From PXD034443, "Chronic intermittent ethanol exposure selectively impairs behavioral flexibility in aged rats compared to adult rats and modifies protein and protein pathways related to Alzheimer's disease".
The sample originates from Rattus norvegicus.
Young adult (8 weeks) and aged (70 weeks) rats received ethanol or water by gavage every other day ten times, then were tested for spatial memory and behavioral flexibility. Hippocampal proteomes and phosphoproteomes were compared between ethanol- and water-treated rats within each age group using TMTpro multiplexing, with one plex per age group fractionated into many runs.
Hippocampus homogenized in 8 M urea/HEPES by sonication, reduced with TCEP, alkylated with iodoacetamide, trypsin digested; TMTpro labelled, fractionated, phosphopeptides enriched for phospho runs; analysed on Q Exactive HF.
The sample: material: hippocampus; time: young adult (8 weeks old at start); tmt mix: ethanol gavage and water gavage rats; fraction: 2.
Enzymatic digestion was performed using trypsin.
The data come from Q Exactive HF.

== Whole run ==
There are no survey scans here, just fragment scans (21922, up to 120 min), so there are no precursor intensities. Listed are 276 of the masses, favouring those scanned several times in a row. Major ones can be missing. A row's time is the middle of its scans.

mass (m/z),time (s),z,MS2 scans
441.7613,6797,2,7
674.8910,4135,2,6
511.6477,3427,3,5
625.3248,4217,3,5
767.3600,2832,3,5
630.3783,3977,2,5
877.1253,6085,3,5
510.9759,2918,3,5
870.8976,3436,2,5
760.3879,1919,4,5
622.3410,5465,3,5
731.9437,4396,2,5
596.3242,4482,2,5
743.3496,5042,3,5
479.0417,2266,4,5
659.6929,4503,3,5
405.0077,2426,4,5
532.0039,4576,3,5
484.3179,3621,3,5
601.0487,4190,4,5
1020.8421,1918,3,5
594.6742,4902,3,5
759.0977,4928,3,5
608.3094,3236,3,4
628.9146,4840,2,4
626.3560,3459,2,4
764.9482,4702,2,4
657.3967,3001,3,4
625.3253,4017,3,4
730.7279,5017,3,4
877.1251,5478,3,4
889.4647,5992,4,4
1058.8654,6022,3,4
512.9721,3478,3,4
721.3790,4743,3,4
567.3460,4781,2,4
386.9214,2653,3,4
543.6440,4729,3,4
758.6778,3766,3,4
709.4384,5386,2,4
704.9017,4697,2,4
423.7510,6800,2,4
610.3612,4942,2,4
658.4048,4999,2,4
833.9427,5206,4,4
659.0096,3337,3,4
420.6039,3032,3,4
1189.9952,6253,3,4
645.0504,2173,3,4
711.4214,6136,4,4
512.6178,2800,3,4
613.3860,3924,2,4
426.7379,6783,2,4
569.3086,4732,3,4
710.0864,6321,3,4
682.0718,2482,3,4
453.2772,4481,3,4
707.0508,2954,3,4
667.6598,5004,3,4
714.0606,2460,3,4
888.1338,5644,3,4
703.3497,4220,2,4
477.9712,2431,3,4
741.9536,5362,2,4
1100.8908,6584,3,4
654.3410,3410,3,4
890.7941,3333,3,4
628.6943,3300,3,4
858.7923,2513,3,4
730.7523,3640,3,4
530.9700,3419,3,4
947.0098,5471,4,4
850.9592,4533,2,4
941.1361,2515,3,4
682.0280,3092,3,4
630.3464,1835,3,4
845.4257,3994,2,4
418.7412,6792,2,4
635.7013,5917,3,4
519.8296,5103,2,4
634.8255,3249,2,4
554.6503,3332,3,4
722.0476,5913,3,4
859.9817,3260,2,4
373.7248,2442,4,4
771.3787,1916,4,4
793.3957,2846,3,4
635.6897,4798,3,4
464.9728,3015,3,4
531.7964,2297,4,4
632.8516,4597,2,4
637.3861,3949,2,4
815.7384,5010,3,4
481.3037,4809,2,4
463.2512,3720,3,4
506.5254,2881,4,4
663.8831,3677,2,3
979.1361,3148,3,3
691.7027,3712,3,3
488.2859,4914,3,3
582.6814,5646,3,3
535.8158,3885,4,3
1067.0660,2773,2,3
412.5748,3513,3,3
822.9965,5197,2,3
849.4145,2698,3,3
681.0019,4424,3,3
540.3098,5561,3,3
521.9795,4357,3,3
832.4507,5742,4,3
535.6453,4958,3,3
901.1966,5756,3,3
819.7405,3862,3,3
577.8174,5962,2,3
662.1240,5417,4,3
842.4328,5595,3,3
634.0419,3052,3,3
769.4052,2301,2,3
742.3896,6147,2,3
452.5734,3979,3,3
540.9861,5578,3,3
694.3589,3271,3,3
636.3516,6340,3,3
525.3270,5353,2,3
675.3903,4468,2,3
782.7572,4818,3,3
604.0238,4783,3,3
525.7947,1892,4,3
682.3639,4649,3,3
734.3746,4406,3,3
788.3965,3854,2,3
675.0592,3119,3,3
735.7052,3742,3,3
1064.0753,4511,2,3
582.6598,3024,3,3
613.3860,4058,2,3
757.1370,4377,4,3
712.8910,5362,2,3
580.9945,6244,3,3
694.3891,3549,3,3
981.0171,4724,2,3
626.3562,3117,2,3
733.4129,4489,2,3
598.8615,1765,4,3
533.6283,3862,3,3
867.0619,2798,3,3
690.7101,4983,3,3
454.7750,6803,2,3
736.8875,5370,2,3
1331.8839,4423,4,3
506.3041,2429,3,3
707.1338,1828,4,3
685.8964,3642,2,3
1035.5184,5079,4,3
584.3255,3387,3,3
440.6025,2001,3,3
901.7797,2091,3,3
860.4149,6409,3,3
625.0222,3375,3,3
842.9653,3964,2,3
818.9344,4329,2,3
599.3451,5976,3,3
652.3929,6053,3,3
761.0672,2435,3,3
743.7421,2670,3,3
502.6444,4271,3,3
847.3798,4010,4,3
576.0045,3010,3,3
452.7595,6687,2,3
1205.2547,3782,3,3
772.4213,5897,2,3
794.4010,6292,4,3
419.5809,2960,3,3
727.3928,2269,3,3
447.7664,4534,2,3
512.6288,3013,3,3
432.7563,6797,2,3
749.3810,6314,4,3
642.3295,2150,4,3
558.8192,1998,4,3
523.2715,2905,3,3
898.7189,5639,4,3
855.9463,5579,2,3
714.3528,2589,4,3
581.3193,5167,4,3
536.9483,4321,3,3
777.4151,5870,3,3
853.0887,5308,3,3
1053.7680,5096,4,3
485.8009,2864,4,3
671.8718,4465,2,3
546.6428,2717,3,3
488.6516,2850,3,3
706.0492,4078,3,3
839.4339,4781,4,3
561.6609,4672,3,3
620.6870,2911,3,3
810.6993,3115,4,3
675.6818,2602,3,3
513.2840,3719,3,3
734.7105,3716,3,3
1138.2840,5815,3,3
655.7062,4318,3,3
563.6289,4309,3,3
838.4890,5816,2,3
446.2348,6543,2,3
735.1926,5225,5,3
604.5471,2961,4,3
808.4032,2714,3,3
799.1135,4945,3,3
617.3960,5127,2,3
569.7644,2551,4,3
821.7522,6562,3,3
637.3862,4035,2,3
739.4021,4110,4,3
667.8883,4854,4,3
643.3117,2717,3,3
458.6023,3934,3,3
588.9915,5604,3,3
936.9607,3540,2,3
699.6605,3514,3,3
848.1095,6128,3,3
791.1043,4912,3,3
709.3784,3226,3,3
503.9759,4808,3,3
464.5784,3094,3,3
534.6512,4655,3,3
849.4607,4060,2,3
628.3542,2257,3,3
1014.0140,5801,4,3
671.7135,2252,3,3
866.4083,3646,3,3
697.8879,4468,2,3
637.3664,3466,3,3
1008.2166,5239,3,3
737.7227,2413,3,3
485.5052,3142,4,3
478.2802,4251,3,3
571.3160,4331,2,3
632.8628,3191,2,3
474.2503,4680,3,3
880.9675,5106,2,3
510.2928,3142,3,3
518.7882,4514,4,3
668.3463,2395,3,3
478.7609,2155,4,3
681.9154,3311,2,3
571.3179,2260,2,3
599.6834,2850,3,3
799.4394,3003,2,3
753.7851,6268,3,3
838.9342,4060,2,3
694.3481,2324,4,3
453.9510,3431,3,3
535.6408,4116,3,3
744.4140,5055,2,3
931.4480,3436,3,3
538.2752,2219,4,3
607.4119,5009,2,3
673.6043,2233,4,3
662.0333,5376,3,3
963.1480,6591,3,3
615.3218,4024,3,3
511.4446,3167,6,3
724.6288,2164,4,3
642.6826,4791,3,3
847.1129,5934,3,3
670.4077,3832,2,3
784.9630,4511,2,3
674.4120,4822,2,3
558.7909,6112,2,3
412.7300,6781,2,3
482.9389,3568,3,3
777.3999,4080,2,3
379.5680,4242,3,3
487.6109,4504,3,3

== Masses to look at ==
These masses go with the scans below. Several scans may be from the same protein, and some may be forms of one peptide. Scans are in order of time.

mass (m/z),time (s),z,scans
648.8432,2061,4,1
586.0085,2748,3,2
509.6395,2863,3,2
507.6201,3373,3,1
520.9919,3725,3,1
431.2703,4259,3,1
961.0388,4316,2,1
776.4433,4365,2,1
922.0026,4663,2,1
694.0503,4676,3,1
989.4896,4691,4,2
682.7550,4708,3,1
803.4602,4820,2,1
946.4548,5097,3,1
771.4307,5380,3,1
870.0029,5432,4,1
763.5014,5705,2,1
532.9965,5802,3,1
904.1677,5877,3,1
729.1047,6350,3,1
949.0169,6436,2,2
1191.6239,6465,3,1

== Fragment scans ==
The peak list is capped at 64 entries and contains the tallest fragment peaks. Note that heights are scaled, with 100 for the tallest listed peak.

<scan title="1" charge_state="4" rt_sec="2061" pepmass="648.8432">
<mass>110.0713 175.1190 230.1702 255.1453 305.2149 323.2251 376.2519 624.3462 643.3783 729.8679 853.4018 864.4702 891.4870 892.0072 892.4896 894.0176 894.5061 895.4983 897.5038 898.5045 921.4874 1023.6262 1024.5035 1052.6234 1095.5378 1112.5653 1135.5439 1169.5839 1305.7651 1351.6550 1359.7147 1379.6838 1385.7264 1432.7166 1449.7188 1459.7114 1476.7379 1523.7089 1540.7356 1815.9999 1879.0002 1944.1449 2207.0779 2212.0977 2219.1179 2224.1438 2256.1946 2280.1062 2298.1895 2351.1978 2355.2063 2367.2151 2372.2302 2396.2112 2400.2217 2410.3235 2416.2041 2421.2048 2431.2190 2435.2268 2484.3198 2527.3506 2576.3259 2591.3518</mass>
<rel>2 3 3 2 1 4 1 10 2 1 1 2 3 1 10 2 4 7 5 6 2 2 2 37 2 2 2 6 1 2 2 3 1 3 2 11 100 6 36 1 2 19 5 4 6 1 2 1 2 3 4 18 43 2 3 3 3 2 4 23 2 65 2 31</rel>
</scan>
Suggested sequence: (+304.21)-AEK(+304.21)DPPSM(+15.99)AC(+57.02)TRPPSAPR (confidence 90%)
Protein: Ephrin type-A receptor 6 (Epha6, P54758) (or a close relative)
Peaks accounted for:
ion	m/z
y(14)-CH4SO	1476.7379
b(4)	1052.6234
y(14)	1540.7356
y(6)	624.3462
y(14)-NH3	1523.7089
b(17)-H2O	2400.2217
y(13)-CH4SO	1379.6838
y(1)	175.1190
y(10)-NH3	1095.5378
y(2)-NH3	255.1453
y(10)	1112.5653
y(9)-NH3	1024.5035
y(8)-NH3	864.4702
b(1)	376.2519
whole tag	305.2149

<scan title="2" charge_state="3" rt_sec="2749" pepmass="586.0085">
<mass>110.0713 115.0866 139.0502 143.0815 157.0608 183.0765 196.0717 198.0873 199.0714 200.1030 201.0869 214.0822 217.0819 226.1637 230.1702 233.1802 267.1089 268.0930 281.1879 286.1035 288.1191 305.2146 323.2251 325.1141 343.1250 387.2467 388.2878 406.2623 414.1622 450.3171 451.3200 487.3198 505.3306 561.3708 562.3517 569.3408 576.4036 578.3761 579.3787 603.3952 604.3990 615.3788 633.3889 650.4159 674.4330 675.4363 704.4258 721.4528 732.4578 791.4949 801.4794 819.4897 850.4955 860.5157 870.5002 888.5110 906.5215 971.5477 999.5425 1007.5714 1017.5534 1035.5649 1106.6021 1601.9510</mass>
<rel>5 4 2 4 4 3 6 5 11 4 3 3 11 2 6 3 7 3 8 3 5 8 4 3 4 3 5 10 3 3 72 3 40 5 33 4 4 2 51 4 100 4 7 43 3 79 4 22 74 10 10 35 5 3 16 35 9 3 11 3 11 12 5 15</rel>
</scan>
Suggested sequence: (+304.21)-TVVAGSSEAAQK(+304.21) (confidence 99%)
Protein: Putative hydrolase DDAH2 (Ddah2, Q6MG60)
Peaks accounted for:
ion	m/z
b(3)	604.3990
b(4)	675.4363
b(5)	732.4578
y(1)	451.3200
y(2)	579.3787
y(3)	650.4159
b(2)	505.3306
b(7)-H2O	888.5110
b(6)	819.4897
y(2)-NH3	562.3517
y(4)	721.4528
b(8)	1035.5649
int. SE-H2O	199.0714
b(8)-H2O	1017.5534
int. SE	217.0819
b(1)	406.2623
b(6)-H2O	801.4794
a(6)	791.4949
b(7)	906.5215
whole tag	305.2146
y(3)-NH3	633.3889
int. SEA	288.1191
b(9)	1106.6021
y(2)-H2O	561.3708
y(5)	850.4955
a(3)	576.4036
y(4)-NH3	704.4258
int. AA-CO	115.0866
int. AA	143.0815
int. AQ	200.1030
int. EA-H2O	183.0765
a(8)	1007.5714
b(2)-H2O	487.3198
int. EA	201.0869
y(1)++	226.1637

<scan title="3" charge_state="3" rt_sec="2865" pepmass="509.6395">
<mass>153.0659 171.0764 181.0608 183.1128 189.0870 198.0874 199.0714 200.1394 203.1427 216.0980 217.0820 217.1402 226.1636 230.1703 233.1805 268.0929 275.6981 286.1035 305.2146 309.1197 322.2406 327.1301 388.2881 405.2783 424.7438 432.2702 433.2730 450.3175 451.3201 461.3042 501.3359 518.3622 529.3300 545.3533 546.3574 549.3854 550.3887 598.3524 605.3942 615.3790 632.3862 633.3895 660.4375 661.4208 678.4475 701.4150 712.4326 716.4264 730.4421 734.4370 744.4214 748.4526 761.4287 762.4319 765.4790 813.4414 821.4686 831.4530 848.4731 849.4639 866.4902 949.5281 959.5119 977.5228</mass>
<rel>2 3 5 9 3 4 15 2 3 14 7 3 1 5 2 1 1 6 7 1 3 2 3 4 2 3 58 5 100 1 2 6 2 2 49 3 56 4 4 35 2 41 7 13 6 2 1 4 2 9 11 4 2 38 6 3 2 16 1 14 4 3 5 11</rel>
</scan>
Suggested sequence: (+304.21)-QLSESQVK(+304.21) (confidence 99%)
Protein: Serine/threonine-protein phosphatase 2A catalytic subunit alpha isoform (Ppp2ca, P63331)
Peaks accounted for:
ion	m/z
y(1)	451.3201
b(1)	433.2730
y(2)	550.3887
b(2)	546.3574
b(3)	633.3895
b(4)	762.4319
b(3)-H2O	615.3790
b(5)-H2O	831.4530
int. SE-H2O	199.0714
int. SQ	216.0980
b(5)	849.4639
y(3)-NH3	661.4208
b(4)-H2O	744.4214
b(6)	977.5228
a(4)	734.4370
y(3)-H2O	660.4375
int. SE	217.0820
whole tag	305.2146
y(4)	765.4790
y(3)	678.4475
a(2)	518.3622
b(6)-H2O	959.5119
a(1)	405.2783
y(4)-NH3	748.4526
int. SQ-H2O	198.0874
a(3)	605.3942
a(6)	949.5281
int. SE-CO	189.0870
a(5)	821.4686
b(2)-NH3	529.3300
y(1)++	226.1636
y(2)++	275.6981

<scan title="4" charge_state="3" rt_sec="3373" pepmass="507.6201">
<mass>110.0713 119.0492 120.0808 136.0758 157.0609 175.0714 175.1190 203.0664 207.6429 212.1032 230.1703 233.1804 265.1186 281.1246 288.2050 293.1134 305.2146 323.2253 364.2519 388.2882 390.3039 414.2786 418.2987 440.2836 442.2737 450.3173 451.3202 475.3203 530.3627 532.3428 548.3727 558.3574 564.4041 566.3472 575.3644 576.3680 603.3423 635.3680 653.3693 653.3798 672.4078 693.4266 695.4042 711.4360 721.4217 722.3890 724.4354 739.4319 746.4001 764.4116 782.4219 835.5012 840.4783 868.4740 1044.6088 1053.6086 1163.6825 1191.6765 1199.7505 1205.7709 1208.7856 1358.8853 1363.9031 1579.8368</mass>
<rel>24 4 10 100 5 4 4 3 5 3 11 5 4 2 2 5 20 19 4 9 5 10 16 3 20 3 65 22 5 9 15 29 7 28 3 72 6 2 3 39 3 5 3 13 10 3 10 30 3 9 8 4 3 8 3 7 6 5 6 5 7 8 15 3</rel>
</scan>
Suggested sequence: (+304.21)-LGTYESDK(+304.21) (confidence 99%)
Protein: WD repeat and FYVE domain-containing protein 3 (Wdfy3, A0A8I6A7K7)
Peaks accounted for:
ion	m/z
immonium Y	136.0758
b(3)	576.3680
y(1)	451.3202
y(3)	653.3798
b(4)	739.4319
b(3)-H2O	558.3574
y(2)	566.3472
b(2)	475.3203
whole tag	305.2146
b(1)	418.2987
a(3)	548.3727
a(4)	711.4360
b(4)-H2O	721.4217
y(4)-H2O	764.4116
y(4)	782.4219
b(5)	868.4740
int. YE	293.1134
a(1)	390.3039
int. TY	265.1186
int. SD-CO	175.0714
int. SD	203.0664
a(5)	840.4783
y(3)-H2O	635.3680

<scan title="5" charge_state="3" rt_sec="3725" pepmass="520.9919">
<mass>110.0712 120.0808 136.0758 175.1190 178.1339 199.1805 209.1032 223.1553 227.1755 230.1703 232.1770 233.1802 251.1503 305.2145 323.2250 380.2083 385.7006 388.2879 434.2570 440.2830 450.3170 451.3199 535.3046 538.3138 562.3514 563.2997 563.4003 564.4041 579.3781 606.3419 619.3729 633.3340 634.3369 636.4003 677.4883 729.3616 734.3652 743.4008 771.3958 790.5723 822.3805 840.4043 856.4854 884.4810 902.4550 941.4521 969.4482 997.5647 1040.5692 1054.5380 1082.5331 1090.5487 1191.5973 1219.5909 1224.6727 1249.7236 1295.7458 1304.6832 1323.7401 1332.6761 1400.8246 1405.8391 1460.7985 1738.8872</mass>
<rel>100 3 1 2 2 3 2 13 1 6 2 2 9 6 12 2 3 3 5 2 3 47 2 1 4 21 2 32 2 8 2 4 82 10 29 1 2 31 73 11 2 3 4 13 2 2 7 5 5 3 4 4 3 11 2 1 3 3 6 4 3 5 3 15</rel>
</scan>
Suggested sequence: (+304.21)-EEAHLLLK(+304.21) (confidence 99%)
Protein: Multiple domain complement regulator 1 (Csmd1, Q45NC2)
Peaks accounted for:
ion	m/z
immonium H	110.0712
b(3)	634.3369
b(4)	771.3958
y(1)	451.3199
y(2)	564.4041
a(4)	743.4008
y(3)	677.4883
b(2)	563.2997
int. HL-CO	223.1553
b(5)	884.4810
y(4)	790.5723
int. HL	251.1503
a(3)	606.3419
whole tag	305.2145
b(6)	997.5647
b(1)	434.2570
a(5)	856.4854
int. LL-CO	199.1805
int. AH	209.1032
a(2)	535.3046
int. LL	227.1755

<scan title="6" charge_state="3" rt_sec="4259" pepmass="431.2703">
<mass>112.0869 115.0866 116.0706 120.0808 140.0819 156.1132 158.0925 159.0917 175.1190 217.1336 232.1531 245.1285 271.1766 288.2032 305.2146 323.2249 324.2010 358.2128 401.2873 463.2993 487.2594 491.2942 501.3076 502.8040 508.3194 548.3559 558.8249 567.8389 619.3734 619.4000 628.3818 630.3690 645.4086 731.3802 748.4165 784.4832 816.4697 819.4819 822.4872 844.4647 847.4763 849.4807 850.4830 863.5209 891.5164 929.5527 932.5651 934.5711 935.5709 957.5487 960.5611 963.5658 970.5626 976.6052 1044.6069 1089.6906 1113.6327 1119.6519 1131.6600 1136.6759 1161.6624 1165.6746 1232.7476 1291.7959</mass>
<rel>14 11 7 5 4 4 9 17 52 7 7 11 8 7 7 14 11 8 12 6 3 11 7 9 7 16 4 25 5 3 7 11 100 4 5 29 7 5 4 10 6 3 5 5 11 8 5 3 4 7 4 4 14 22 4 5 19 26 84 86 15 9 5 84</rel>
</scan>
Suggested sequence: (+304.21)-WRPFIIR (confidence 99%)
Protein: Diacylglycerol kinase zeta (Dgkz, O08560)
Peaks accounted for:
ion	m/z
y(5)	645.4086
precursor	1291.7959
y(1)	175.1190
y(6)-NH3	784.4832
immonium W	159.0917
y(4)	548.3559
immonium R-NH3	112.0869
y(3)	401.2873
b(1)	491.2942
b(2)-NH3	630.3690
b(4)	891.5164
b(2)++	324.2010
y(1)-NH3	158.0925
b(5)++	502.8040
y(2)-NH3	271.1766
int. PFI	358.2128
y(5)-NH3	628.3818
y(2)	288.2032
whole tag	305.2146
a(1)	463.2993
a(4)	863.5209
immonium F	120.0808
a(2)	619.4000

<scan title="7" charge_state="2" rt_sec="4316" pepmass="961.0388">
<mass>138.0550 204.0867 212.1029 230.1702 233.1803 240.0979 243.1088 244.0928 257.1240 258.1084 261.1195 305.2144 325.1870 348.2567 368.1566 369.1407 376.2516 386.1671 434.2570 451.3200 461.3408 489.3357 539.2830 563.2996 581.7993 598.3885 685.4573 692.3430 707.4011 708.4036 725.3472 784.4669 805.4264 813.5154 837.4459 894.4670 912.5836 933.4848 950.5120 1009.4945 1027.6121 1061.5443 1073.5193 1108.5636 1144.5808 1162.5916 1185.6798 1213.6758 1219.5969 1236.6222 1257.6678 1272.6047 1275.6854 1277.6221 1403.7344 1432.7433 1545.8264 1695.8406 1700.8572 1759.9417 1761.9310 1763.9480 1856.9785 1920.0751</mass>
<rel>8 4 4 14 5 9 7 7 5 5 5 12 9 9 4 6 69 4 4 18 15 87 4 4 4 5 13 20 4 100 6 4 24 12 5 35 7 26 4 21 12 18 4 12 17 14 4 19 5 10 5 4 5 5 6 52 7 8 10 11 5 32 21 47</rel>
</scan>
Suggested sequence: (+304.21)-AIPVQVDGEPC(+57.02)K(+304.21) (confidence 99%)
Protein: Diacylglycerol kinase zeta (Dgkz, O08560)
Peaks accounted for:
ion	m/z
y(3)	708.4036
b(2)	489.3357
b(1)	376.2516
y(10)	1432.7433
y(5)	894.4670
y(6)	1009.4945
b(9)	1213.6758
y(1)	451.3200
a(2)	461.3408
b(4)	685.4573
y(7)	1108.5636
b(7)	1027.6121
b(5)	813.5154
whole tag	305.2144
y(8)	1236.6222
a(1)	348.2567
int. PVQ	325.1870
y(11)	1545.8264
b(6)	912.5836
y(8)-NH3	1219.5969
y(4)	837.4459
int. PVQVD	539.2830
a(9)	1185.6798

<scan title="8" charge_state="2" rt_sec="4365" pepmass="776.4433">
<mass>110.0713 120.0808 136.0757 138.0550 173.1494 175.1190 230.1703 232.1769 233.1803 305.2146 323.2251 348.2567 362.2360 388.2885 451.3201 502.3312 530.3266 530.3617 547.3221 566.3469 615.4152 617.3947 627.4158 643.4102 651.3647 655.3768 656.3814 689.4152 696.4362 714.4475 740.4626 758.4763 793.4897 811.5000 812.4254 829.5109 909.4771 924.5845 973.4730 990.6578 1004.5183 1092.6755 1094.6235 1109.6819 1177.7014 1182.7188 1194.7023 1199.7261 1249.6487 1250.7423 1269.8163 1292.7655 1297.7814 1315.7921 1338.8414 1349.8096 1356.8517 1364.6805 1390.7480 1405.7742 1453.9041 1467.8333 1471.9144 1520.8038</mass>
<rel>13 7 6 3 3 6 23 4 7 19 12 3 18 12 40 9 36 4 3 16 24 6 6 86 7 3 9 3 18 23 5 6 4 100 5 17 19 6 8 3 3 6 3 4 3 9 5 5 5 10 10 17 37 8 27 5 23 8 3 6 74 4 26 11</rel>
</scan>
Suggested sequence: (+304.21)-GPALPPK(+304.21)S(+79.97)P (confidence 99%)
Protein: Outer kinetochore KNL1 complex subunit ZWINT (Zwint, Q8VIL3)
Peaks accounted for:
ion	m/z
y(5)-H3PO4	811.5000
b(4)	643.4102
b(3)	530.3266
b(8)-H3PO4	1338.8414
a(4)	615.4152
y(4)-H3PO4	714.4475
whole tag	305.2146
y(5)	909.4771
b(1)	362.2360
b(7)	1269.8163
a(3)	502.3312
y(8)-H3PO4	1092.6755
int. PPK(+304.21)	627.4158
y(6)-H3PO4	924.5845
y(3)-H3PO4	617.3947
y(4)	812.4254
b(5)	740.4626

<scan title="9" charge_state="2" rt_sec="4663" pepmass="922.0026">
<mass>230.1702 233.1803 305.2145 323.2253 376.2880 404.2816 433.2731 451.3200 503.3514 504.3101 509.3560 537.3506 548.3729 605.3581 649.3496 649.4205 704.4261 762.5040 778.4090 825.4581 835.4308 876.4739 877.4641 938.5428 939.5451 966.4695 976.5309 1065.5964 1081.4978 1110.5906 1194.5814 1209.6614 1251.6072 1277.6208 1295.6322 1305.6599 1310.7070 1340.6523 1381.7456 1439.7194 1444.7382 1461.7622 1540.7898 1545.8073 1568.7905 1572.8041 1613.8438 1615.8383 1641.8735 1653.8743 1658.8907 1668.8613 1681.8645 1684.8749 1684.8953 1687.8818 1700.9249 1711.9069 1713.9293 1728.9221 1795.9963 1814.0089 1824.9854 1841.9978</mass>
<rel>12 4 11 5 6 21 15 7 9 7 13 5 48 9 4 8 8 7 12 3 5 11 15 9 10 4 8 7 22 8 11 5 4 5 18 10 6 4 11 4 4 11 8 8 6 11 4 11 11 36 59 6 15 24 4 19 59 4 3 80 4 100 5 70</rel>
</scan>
Suggested sequence: (+304.21)-VVC(+57.02)DGMDLTPK(+304.21) (confidence 99%)
Protein: Diacylglycerol kinase zeta (Dgkz, O08560)
Peaks accounted for:
ion	m/z
y(2)	548.3729
b(7)	1081.4978
b(1)	404.2816
b(9)	1295.6322
b(4)	778.4090
b(8)	1194.5814
whole tag	305.2145
b(2)	503.3514
y(3)	649.4205
y(1)	451.3200
y(4)	762.5040
y(7)	1065.5964
a(1)	376.2880
b(9)-H2O	1277.6208
b(5)	835.4308
b(6)	966.4695
y(9)	1340.6523
y(10)	1439.7194

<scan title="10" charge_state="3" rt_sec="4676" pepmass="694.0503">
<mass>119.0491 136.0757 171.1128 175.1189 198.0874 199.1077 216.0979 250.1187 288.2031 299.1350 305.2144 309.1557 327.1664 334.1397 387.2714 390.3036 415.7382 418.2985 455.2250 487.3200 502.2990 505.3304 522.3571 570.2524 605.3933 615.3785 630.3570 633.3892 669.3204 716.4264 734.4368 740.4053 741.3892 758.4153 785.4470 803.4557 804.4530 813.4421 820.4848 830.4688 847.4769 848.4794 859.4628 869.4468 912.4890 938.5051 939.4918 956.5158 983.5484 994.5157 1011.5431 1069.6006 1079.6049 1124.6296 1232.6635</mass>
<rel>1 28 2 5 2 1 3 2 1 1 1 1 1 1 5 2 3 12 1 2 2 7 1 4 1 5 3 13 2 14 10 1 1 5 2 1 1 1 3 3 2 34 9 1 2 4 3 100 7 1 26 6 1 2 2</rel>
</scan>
Suggested sequence: (+304.21)-ISQTNYIPTQQDVLR (confidence 99%)
Protein: Guanine nucleotide-binding protein G(i) subunit alpha-3 (Gnai3, P08753)
Peaks accounted for:
ion	m/z
y(8)	956.5158
b(5)	848.4794
immonium Y	136.0757
b(6)	1011.5431
b(4)-H2O	716.4264
b(3)	633.3892
b(1)	418.2985
b(4)	734.4368
y(7)	859.4628
a(6)	983.5484
b(2)	505.3304
y(9)	1069.6006
y(3)	387.2714
y(6)	758.4153
y(1)	175.1189
b(3)-H2O	615.3785
y(8)-H2O	938.5051
int. PTQQD	570.2524
y(5)	630.3570
y(8)-NH3	939.4918
int. SQ	216.0979
a(5)	820.4848
b(5)-H2O	830.4688
b(2)-H2O	487.3200
y(10)	1232.6635
int. PT-CO	171.1128
int. SQ-H2O	198.0874
y(4)	502.2990
a(1)	390.3036
b(7)	1124.6296
int. PTQQDV	669.3204
y(6)-NH3	741.3892
y(2)	288.2031
b(6)-NH3	994.5157
int. PTQ	327.1664
whole tag	305.2144
a(3)	605.3933
int. PTQ-H2O	309.1557
int. PT	199.1077
y(6)-H2O	740.4053
int. PTQQ	455.2250

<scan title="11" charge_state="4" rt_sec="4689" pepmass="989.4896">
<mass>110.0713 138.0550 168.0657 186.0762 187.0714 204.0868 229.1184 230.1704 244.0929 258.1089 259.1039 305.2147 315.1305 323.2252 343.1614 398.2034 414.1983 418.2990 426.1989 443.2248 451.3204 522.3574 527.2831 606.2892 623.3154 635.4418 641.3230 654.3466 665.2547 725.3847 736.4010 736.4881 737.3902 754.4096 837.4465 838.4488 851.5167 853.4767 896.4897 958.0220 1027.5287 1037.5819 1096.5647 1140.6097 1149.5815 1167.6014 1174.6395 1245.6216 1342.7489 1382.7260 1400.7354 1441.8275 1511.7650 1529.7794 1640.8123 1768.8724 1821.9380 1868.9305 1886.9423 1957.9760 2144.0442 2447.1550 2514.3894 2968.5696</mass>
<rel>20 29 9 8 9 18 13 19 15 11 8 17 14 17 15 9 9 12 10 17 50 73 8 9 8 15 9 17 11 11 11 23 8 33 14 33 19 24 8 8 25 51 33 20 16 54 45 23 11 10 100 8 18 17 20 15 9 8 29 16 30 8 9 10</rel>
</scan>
Suggested sequence: LASGNPTIVQDAIVESSEGEATQQEPEHGEDTIAK(+304.21) (confidence 99%)
Protein: WD repeat and FYVE domain-containing protein 3 (Wdfy3, A0A8I6A7K7)
Peaks accounted for:
ion	m/z
y(10)	1400.7354
y(2)	522.3574
b(12)	1167.6014
y(7)	1037.5819
y(1)	451.3204
y(8)	1174.6395
b(11)	1096.5647
b(8)	754.4096
y(17)	2144.0442
y(14)	1886.9423
b(9)	853.4767
y(4)	736.4881
immonium H	110.0713
y(12)-NH3	1640.8123
y(5)	851.5167
y(11)-H2O	1511.7650
whole tag	305.2147
b(5)	443.2248
y(11)	1529.7794
int. PTIVQD	654.3466
b(12)-H2O	1149.5815
y(15)	1957.9760
y(3)	635.4418
int. VQD	343.1614
int. QD	244.0929
y(13)-NH3	1768.8724
int. QDA	315.1305
int. VE	229.1184
int. PEHGED	665.2547
int. QE	258.1089
b(8)-H2O	736.4010
y(10)-H2O	1382.7260
b(5)-NH3	426.1989
int. VQDA	414.1983
int. DA	187.0714
b(7)	641.3230
b(7)-H2O	623.3154
b(8)-NH3	737.3902
b(19)	1868.9305
y(20)	2447.1550
int. SGN	259.1039

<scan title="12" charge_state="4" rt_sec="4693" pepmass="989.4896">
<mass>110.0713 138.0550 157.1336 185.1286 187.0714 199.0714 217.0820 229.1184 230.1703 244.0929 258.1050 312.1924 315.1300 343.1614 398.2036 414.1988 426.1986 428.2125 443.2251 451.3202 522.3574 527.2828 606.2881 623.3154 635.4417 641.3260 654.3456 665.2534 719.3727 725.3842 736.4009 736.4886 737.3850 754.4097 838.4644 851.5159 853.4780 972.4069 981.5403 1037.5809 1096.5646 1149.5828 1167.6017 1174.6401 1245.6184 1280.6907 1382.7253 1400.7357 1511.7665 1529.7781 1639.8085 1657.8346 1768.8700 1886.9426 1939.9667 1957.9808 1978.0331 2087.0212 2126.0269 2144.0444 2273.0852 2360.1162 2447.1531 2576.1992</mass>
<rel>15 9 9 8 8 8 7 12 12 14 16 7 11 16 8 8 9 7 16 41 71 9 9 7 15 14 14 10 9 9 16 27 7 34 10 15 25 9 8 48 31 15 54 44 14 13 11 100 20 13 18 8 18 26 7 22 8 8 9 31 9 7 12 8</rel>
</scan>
The same precursor as scan 11 and at about the same time. Shared peaks include scan 11's y(7), y(8), y(10), y(11), y(14), y(15), y(17) and y(20).
Suggested sequence: LASGNPTIVQDAIVESSEGEATQQEPEHGEDTIAK(+304.21) (confidence 99%)
Protein: WD repeat and FYVE domain-containing protein 3 (Wdfy3, A0A8I6A7K7)
Peaks accounted for:
ion	m/z
y(10)	1400.7357
y(2)	522.3574
b(12)	1167.6017
y(7)	1037.5809
y(8)	1174.6401
y(1)	451.3202
b(8)	754.4097
y(17)	2144.0444
b(11)	1096.5646
y(4)	736.4886
y(14)	1886.9426
b(9)	853.4780
y(15)	1957.9808
y(11)-H2O	1511.7665
y(13)-NH3	1768.8700
b(8)-H2O	736.4009
int. VQD	343.1614
b(5)	443.2251
b(12)-H2O	1149.5828
y(3)	635.4417
y(5)	851.5159
immonium H	110.0713
int. QD	244.0929
int. PTIVQD	654.3456
b(7)	641.3260
b(13)	1280.6907
y(11)	1529.7781
int. VE	229.1184
y(20)	2447.1531
int. QDA	315.1300
y(10)-H2O	1382.7253
int. PEHGED	665.2534
b(5)-NH3	426.1986
y(18)	2273.0852
a(2)	157.1336
y(17)-H2O	2126.0269
y(21)	2576.1992
b(2)	185.1286
y(16)	2087.0212
y(12)	1657.8346
b(10)	981.5403
int. ES-H2O	199.0714
int. DA	187.0714
int. VQDA	414.1988
int. PTI	312.1924
y(19)	2360.1162
b(7)-H2O	623.3154
b(8)-NH3	737.3850
y(15)-H2O	1939.9667
int. ES	217.0820
int. QDAI	428.2125

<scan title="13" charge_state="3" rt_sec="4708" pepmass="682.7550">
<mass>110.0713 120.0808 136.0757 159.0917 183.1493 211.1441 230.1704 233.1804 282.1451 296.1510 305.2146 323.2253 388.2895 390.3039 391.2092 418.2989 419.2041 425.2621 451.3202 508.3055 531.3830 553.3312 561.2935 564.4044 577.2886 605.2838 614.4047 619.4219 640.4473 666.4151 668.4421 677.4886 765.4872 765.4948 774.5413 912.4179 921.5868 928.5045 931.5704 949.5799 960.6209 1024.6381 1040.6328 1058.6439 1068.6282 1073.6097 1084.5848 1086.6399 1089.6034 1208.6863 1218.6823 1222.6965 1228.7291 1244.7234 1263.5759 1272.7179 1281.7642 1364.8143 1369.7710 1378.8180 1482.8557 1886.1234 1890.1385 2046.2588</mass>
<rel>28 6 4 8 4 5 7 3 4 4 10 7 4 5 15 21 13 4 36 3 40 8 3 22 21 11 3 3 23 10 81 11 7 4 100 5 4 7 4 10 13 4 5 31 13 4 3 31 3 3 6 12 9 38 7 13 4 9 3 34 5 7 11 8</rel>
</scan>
Suggested sequence: (+304.21)-LLHPPSHWPLIK(+304.21) (confidence 99%)
Protein: Catenin beta-1 (Ctnnb1, Q9WU82)
Peaks accounted for:
ion	m/z
y(4)	774.5413
b(3)	668.4421
b(2)	531.3830
a(8)	1244.7234
y(1)	451.3202
y(9)	1378.8180
b(7)	1086.6399
a(7)	1058.6439
immonium H	110.0713
a(3)	640.4473
y(2)	564.4044
b(1)	418.2989
b(8)	1272.7179
int. HPPS	419.2041
y(5)	960.6209
b(7)-H2O	1068.6282
y(3)	677.4886
int. PPSHW	605.2838
b(6)	949.5799
whole tag	305.2146
immonium W	159.0917
precursor	2046.2588
b(10)	1482.8557
a(1)	390.3039
int. PL	211.1441
b(6)-H2O	931.5704
y(8)	1281.7642
b(4)	765.4948
int. PPS	282.1451
int. PL-CO	183.1493
a(6)	921.5868
b(9)	1369.7710

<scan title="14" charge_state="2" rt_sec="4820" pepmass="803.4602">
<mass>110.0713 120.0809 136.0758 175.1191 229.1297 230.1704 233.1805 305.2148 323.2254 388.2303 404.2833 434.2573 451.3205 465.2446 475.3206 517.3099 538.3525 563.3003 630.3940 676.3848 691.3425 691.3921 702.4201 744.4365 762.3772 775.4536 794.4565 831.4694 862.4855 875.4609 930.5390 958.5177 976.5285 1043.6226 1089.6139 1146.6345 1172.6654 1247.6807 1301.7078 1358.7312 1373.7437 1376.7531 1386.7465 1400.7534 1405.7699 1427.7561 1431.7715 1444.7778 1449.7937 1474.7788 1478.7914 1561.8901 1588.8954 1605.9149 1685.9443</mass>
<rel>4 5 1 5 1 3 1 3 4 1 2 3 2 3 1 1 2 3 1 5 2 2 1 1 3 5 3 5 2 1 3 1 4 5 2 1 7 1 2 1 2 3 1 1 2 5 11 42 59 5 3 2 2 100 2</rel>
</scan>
Suggested sequence: (+304.21)-EELVSNLGTIAR (confidence 99%)
Protein: Heat shock protein 75 kDa, mitochondrial (Trap1, Q5XHZ0)
Peaks accounted for:
ion	m/z
precursor	1605.9149
y(11)	1172.6654
y(10)	1043.6226
b(4)	775.4536
y(1)	175.1191
b(3)	676.3848
y(8)	831.4694
b(6)	976.5285
b(2)	563.3003
y(9)	930.5390
b(1)	434.2573
whole tag	305.2148
precursor-H2O++	794.4565
b(5)	862.4855
b(7)	1089.6139
b(8)	1146.6345
b(9)	1247.6807
y(6)	630.3940
b(6)-H2O	958.5177
y(5)	517.3099
y(7)	744.4365
y(2)-NH3	229.1297

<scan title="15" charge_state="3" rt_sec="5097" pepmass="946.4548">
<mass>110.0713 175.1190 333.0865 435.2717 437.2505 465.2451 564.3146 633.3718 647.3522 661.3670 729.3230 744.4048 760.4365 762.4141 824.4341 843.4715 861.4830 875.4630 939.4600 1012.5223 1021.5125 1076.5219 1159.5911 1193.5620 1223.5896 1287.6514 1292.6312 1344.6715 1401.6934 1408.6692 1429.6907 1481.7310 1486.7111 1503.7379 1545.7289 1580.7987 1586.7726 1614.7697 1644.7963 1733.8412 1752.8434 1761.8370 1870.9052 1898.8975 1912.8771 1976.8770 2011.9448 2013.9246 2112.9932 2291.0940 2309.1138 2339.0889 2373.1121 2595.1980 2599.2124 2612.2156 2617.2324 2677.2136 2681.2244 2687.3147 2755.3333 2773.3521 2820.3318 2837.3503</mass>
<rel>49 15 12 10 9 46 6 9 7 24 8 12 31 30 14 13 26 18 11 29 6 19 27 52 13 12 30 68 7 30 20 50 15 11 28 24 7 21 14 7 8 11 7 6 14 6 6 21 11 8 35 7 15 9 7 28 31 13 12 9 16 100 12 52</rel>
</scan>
Suggested sequence: (+304.21)-C(+57.02)PVTVC(+57.02)GDVHGQFHDLM(+15.99)ELFR (confidence 99%)
Protein: Serine/threonine-protein phosphatase 2A catalytic subunit alpha isoform (Ppp2ca, P63331) (or a close relative)
Peaks accounted for:
ion	m/z
y(11)-CH4SO	1344.6715
precursor	2837.3503
b(8)	1193.5620
y(12)-CH4SO	1481.7310
immonium H	110.0713
b(1)	465.2451
y(20)-CH4SO	2309.1138
y(6)-CH4SO	760.4365
y(11)	1408.6692
b(9)	1292.6312
b(4)	762.4141
y(8)-CH4SO	1012.5223
y(12)	1545.7289
y(9)-CH4SO	1159.5911
b(5)	861.4830
y(13)-CH4SO	1580.7987
b(3)	661.3670
b(12)	1614.7697
b(15)	2013.9246
b(10)	1429.6907
y(8)	1076.5219
y(7)-CH4SO	875.4630
y(20)	2373.1121
b(11)	1486.7111
y(1)	175.1190
y(16)-CH4SO	1912.8771
y(6)	824.4341
y(13)	1644.7963
y(9)	1223.5896
b(5)-H2O	843.4715
y(10)-CH4SO	1287.6514
b(4)-H2O	744.4048
int. C(+57.02)GD	333.0865
y(7)	939.4600
y(18)-CH4SO	2112.9932
b(13)	1761.8370
y(3)	435.2717
a(3)	633.3718
a(1)	437.2505
y(15)-CH4SO	1752.8434
b(18)-CH4SO	2339.0889
a(10)	1401.6934
a(14)	1870.9052
a(13)	1733.8412
a(12)	1586.7726
y(5)-CH4SO	647.3522
b(6)	1021.5125
b(14)	1898.8975
y(4)	564.3146
y(16)	1976.8770
y(17)-CH4SO	2011.9448

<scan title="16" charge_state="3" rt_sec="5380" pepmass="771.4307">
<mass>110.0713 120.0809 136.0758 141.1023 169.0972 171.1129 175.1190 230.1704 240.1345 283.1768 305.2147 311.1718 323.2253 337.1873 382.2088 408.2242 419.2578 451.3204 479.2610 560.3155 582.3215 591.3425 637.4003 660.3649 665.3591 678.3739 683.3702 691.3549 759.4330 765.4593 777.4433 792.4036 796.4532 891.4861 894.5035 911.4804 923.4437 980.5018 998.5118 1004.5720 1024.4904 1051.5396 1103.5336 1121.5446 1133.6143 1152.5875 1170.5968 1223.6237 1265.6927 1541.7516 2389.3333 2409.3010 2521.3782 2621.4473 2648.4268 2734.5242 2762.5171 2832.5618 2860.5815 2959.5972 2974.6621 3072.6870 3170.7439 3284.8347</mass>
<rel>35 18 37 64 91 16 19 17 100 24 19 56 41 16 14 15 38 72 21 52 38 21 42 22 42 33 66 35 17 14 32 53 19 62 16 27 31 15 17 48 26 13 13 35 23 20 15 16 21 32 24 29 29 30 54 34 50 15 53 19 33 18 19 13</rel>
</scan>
Suggested sequence: (+304.21)-NTASVNLELTAEQWK(+304.21) (confidence 99%)
Protein: Kinesin heavy chain isoform 5A (Kif5a, Q6QLM7)
Peaks accounted for:
ion	m/z
y(1)	451.3204
b(6)	891.4861
b(7)	1004.5720
y(2)	637.4003
b(1)	419.2578
b(4)	678.3739
b(5)	777.4433
b(8)	1133.6143
b(4)-H2O	660.3649
b(3)	591.3425
whole tag	305.2147
b(5)-H2O	759.4330
y(4)	894.5035
y(3)	765.4593

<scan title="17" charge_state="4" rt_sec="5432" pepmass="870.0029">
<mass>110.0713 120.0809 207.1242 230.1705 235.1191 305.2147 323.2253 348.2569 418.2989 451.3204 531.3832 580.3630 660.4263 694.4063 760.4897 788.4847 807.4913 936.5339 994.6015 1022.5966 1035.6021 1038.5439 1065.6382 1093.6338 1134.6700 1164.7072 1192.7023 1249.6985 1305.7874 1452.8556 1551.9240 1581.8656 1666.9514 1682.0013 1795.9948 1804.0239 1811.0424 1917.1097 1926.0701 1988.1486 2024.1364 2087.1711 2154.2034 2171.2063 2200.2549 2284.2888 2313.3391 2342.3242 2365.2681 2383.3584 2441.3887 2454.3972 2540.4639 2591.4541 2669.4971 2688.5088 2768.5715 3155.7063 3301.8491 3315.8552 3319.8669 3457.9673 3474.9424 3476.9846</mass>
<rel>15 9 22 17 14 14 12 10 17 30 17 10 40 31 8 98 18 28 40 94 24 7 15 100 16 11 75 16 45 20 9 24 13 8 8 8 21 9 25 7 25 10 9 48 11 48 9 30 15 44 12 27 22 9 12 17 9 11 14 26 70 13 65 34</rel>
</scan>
Suggested sequence: (+304.21)-ILEQPHAVLFVDEK(+304.21)DVVEINEK(+304.21) (confidence 99%)
Protein: Ubiquitin carboxyl-terminal hydrolase CYLD (Cyld, Q66H62)
Peaks accounted for:
ion	m/z
b(7)	1093.6338
b(4)	788.4847
b(6)	1022.5966
b(8)	1192.7023
b(9)	1305.7874
a(6)	994.6015
b(3)	660.4263
precursor	3476.9846
y(3)	694.4063
y(1)	451.3204
y(5)	936.5339
y(11)	1926.0701
y(6)	1035.6021
int. PH-CO	207.1242
y(10)	1811.0424
b(10)	1452.8556
y(4)	807.4913
b(1)	418.2989
b(2)	531.3832
y(7)	1134.6700
y(8)	1249.6985
immonium H	110.0713
a(7)	1065.6382
whole tag	305.2147
int. PH	235.1191
b(12)	1666.9514
a(8)	1164.7072
y(2)	580.3630
y(13)-H2O	2154.2034
b(11)	1551.9240
immonium F	120.0809
a(4)	760.4897
b(13)	1795.9948
y(9)	1682.0013

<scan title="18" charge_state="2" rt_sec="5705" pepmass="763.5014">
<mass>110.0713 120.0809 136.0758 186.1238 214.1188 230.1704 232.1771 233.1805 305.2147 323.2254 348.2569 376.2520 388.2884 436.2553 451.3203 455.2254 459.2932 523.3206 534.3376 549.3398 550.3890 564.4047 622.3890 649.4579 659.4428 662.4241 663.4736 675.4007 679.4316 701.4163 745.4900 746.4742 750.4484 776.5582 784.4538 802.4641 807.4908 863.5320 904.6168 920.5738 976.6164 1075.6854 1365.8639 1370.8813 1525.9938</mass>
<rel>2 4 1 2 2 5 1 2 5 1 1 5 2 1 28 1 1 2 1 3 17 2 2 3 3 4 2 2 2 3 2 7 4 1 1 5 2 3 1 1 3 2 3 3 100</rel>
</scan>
Suggested sequence: (+304.21)-AFVQILVK(+304.21) (confidence 99%)
Protein: WD repeat and FYVE domain-containing protein 3 (Wdfy3, A0A8I6A7K7)
Peaks accounted for:
ion	m/z
precursor	1525.9938
y(1)	451.3203
y(2)	550.3890
b(1)	376.2520
whole tag	305.2147
b(4)	750.4484
immonium F	120.0809
b(5)	863.5320
b(6)	976.6164
b(3)	622.3890
b(2)	523.3206
y(3)	663.4736
b(7)	1075.6854
a(1)	348.2569
y(4)	776.5582
y(5)	904.6168

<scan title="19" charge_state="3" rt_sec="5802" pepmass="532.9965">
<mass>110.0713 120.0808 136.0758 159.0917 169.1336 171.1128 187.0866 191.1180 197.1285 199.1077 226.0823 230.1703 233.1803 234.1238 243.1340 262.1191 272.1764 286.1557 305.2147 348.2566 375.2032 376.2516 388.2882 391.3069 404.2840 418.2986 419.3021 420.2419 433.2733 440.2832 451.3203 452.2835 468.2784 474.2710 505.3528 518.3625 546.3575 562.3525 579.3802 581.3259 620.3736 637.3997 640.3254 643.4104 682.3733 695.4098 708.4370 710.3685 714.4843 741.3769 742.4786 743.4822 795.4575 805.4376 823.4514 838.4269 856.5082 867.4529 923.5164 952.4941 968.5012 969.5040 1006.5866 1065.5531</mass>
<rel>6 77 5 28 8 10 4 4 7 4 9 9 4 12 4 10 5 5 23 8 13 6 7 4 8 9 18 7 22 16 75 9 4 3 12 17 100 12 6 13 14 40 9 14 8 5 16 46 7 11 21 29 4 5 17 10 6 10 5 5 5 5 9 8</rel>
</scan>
Suggested sequence: (+304.21)-AGIPVFAWK(+304.21) (confidence 99%)
Protein: Adenosylhomocysteinase (Ahcy, P10760)
Peaks accounted for:
ion	m/z
b(3)	546.3575
immonium F	120.0808
y(1)	451.3203
y(2)	637.3997
immonium W	159.0917
whole tag	305.2147
b(2)	433.2733
b(5)	742.4786
a(3)	518.3625
y(3)	708.4370
b(4)	643.4104
y(2)-NH3	620.3736
int. GI	171.1128
a(1)	348.2566
int. PV-CO	169.1336
a(5)	714.4843
int. PV	197.1285
b(1)	376.2516

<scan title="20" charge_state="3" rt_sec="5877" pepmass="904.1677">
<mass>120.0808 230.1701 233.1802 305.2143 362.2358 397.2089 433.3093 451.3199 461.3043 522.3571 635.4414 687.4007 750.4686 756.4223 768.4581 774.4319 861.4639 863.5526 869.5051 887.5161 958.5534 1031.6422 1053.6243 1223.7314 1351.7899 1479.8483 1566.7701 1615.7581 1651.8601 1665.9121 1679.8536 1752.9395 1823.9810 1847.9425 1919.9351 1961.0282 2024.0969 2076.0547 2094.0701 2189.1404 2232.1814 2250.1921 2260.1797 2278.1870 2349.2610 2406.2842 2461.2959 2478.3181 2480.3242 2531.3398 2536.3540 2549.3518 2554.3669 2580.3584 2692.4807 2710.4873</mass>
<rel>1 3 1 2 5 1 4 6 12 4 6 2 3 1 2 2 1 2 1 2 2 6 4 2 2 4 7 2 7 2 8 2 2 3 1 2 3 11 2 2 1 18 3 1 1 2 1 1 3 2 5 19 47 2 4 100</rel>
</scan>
Suggested sequence: no peptide assigned

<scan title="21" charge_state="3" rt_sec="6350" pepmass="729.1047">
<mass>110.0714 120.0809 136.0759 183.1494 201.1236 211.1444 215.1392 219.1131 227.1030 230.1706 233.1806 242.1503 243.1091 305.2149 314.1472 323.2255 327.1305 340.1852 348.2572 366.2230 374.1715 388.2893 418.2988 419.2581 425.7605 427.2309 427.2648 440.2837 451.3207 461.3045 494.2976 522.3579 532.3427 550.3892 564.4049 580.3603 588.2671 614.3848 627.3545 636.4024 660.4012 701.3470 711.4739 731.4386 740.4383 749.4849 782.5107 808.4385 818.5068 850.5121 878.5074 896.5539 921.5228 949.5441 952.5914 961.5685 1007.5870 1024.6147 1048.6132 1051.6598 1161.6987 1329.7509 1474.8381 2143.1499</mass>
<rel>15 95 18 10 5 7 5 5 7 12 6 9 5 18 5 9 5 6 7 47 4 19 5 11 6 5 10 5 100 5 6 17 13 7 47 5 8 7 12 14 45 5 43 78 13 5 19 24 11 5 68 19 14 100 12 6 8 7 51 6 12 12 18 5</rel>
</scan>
Suggested sequence: (+304.21)-NIQAFAVLQNAFLK(+304.21) (confidence 99%)
Protein: WD repeat and FYVE domain-containing protein 3 (Wdfy3, A0A8I6A7K7)
Peaks accounted for:
ion	m/z
b(6)	949.5441
y(1)	451.3207
immonium F	120.0809
b(4)	731.4386
b(5)	878.5074
b(7)	1048.6132
y(2)	564.4049
b(3)	660.4012
y(3)	711.4739
y(5)	896.5539
y(4)	782.5107
whole tag	305.2149
b(11)	1474.8381
b(2)	532.3427
b(8)	1161.6987
b(1)	419.2581
int. IQ	242.1503
y(6)-NH3	1007.5870
y(6)	1024.6147
int. QN	243.1091
int. AF	219.1131
a(5)	850.5121
int. LQNA	427.2309
int. QNA	314.1472

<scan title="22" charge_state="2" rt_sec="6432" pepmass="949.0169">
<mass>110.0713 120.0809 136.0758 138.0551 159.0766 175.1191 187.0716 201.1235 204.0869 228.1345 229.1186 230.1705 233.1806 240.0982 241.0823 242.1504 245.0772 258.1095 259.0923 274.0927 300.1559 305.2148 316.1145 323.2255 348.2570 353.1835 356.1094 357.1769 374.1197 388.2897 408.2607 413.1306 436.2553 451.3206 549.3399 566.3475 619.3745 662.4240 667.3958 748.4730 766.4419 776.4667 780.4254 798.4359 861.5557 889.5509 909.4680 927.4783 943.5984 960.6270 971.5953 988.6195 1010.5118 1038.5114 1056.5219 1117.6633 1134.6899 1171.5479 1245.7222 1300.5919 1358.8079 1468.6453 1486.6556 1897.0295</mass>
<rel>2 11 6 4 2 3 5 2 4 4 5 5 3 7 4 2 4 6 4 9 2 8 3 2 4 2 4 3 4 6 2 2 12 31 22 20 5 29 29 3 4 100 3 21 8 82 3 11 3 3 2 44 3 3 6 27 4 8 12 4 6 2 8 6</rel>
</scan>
Suggested sequence: no reliable match

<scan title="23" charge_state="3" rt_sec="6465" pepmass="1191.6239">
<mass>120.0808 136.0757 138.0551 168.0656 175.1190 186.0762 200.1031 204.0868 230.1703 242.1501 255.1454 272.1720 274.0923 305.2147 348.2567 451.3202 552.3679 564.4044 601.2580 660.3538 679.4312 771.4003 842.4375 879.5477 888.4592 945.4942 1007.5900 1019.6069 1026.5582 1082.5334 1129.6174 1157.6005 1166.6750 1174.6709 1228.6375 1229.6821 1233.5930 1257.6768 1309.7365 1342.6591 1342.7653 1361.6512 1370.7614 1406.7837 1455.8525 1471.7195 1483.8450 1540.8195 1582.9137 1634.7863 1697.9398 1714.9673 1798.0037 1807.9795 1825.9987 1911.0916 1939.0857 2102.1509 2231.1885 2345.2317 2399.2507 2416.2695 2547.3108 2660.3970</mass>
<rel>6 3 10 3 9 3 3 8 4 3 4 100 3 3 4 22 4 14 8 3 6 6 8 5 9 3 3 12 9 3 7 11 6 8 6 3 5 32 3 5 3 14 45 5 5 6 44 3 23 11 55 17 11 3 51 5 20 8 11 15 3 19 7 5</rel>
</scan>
Suggested sequence: (+304.21)-EREPELAQLLVDQIYENAMIAAGLVDDPR (confidence 99%)
Protein: Heat shock protein 75 kDa, mitochondrial (Trap1, Q5XHZ0)
Peaks accounted for:
ion	m/z
y(2)	272.1720
b(12)	1697.9398
b(13)	1825.9987
b(9)	1370.7614
b(10)	1483.8450
b(8)	1257.6768
b(11)	1582.9137
b(14)	1939.0857
b(18)	2416.2695
b(17)	2345.2317
a(13)	1798.0037
b(16)	2231.1885
y(11)	1157.6005
y(15)	1634.7863
y(1)	175.1190
y(10)	1026.5582
y(8)	842.4375
b(15)	2102.1509
b(7)	1129.6174
b(19)	2547.3108
y(12)	1228.6375
y(14)	1471.7195
y(7)	771.4003
a(14)	1911.0916
a(10)	1455.8525
b(20)	2660.3970
y(2)-NH3	255.1454
b(18)-NH3	2399.2507
a(8)	1229.6821
int. QL	242.1501
immonium Y	136.0757
whole tag	305.2147
b(5)	945.4942
int. AQ	200.1031
a(9)	1342.7653
b(13)-H2O	1807.9795

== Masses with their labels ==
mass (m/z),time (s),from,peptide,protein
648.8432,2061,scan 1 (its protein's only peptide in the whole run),(+304.21)-AEK(+304.21)DPPSM(+15.99)AC(+57.02)TRPPSAPR,Epha6 (or a close relative) (rests on one peptide)
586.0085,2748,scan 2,(+304.21)-TVVAGSSEAAQK(+304.21),Ddah2
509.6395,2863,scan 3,(+304.21)-QLSESQVK(+304.21),Ppp2ca
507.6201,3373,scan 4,(+304.21)-LGTYESDK(+304.21),Wdfy3
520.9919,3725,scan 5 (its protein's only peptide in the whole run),(+304.21)-EEAHLLLK(+304.21),Csmd1 (rests on one peptide)
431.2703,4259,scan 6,(+304.21)-WRPFIIR,Dgkz
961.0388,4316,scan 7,(+304.21)-AIPVQVDGEPC(+57.02)K(+304.21),Dgkz
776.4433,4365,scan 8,(+304.21)-GPALPPK(+304.21)S(+79.97)P,Zwint
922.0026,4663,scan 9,(+304.21)-VVC(+57.02)DGMDLTPK(+304.21),Dgkz
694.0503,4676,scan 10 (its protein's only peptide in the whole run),(+304.21)-ISQTNYIPTQQDVLR,Gnai3 (rests on one peptide)
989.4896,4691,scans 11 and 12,LASGNPTIVQDAIVESSEGEATQQEPEHGEDTIAK(+304.21),Wdfy3
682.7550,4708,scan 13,(+304.21)-LLHPPSHWPLIK(+304.21),Ctnnb1
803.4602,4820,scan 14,(+304.21)-EELVSNLGTIAR,Trap1
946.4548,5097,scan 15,(+304.21)-C(+57.02)PVTVC(+57.02)GDVHGQFHDLM(+15.99)ELFR,Ppp2ca (or a close relative)
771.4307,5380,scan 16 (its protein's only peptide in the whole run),(+304.21)-NTASVNLELTAEQWK(+304.21),Kif5a (rests on one peptide)
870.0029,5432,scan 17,(+304.21)-ILEQPHAVLFVDEK(+304.21)DVVEINEK(+304.21),Cyld
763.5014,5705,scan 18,(+304.21)-AFVQILVK(+304.21),Wdfy3
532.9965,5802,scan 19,(+304.21)-AGIPVFAWK(+304.21),Ahcy
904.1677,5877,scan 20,unknown,-
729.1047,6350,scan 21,(+304.21)-NIQAFAVLQNAFLK(+304.21),Wdfy3
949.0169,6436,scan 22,unknown,-
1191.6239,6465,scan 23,(+304.21)-EREPELAQLLVDQIYENAMIAAGLVDDPR,Trap1

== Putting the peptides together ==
- Scans 3 and 15: 2 peptides of Serine/threonine-protein phosphatase 2A catalytic subunit alpha isoform (Ppp2ca, P63331). These scans cover residues 22-29 and 50-70 of its 309 residues. 1 of the peptides could also come from a close relative.
- Scans 4, 11, 12, 18 and 21: 4 peptides of WD repeat and FYVE domain-containing protein 3 (Wdfy3, A0A8I6A7K7). These scans cover residues 189-196, 380-393, 2445-2479 and 3062-3069 of its 3525 residues.
- Scans 6, 7 and 9: 3 peptides of Diacylglycerol kinase zeta (Dgkz, O08560). These scans cover residues 281-287, 507-517 and 595-606 of its 929 residues.
- Scans 14 and 23: 2 peptides of Heat shock protein 75 kDa, mitochondrial (Trap1, Q5XHZ0). These scans cover residues 168-179 and 661-689 of its 706 residues.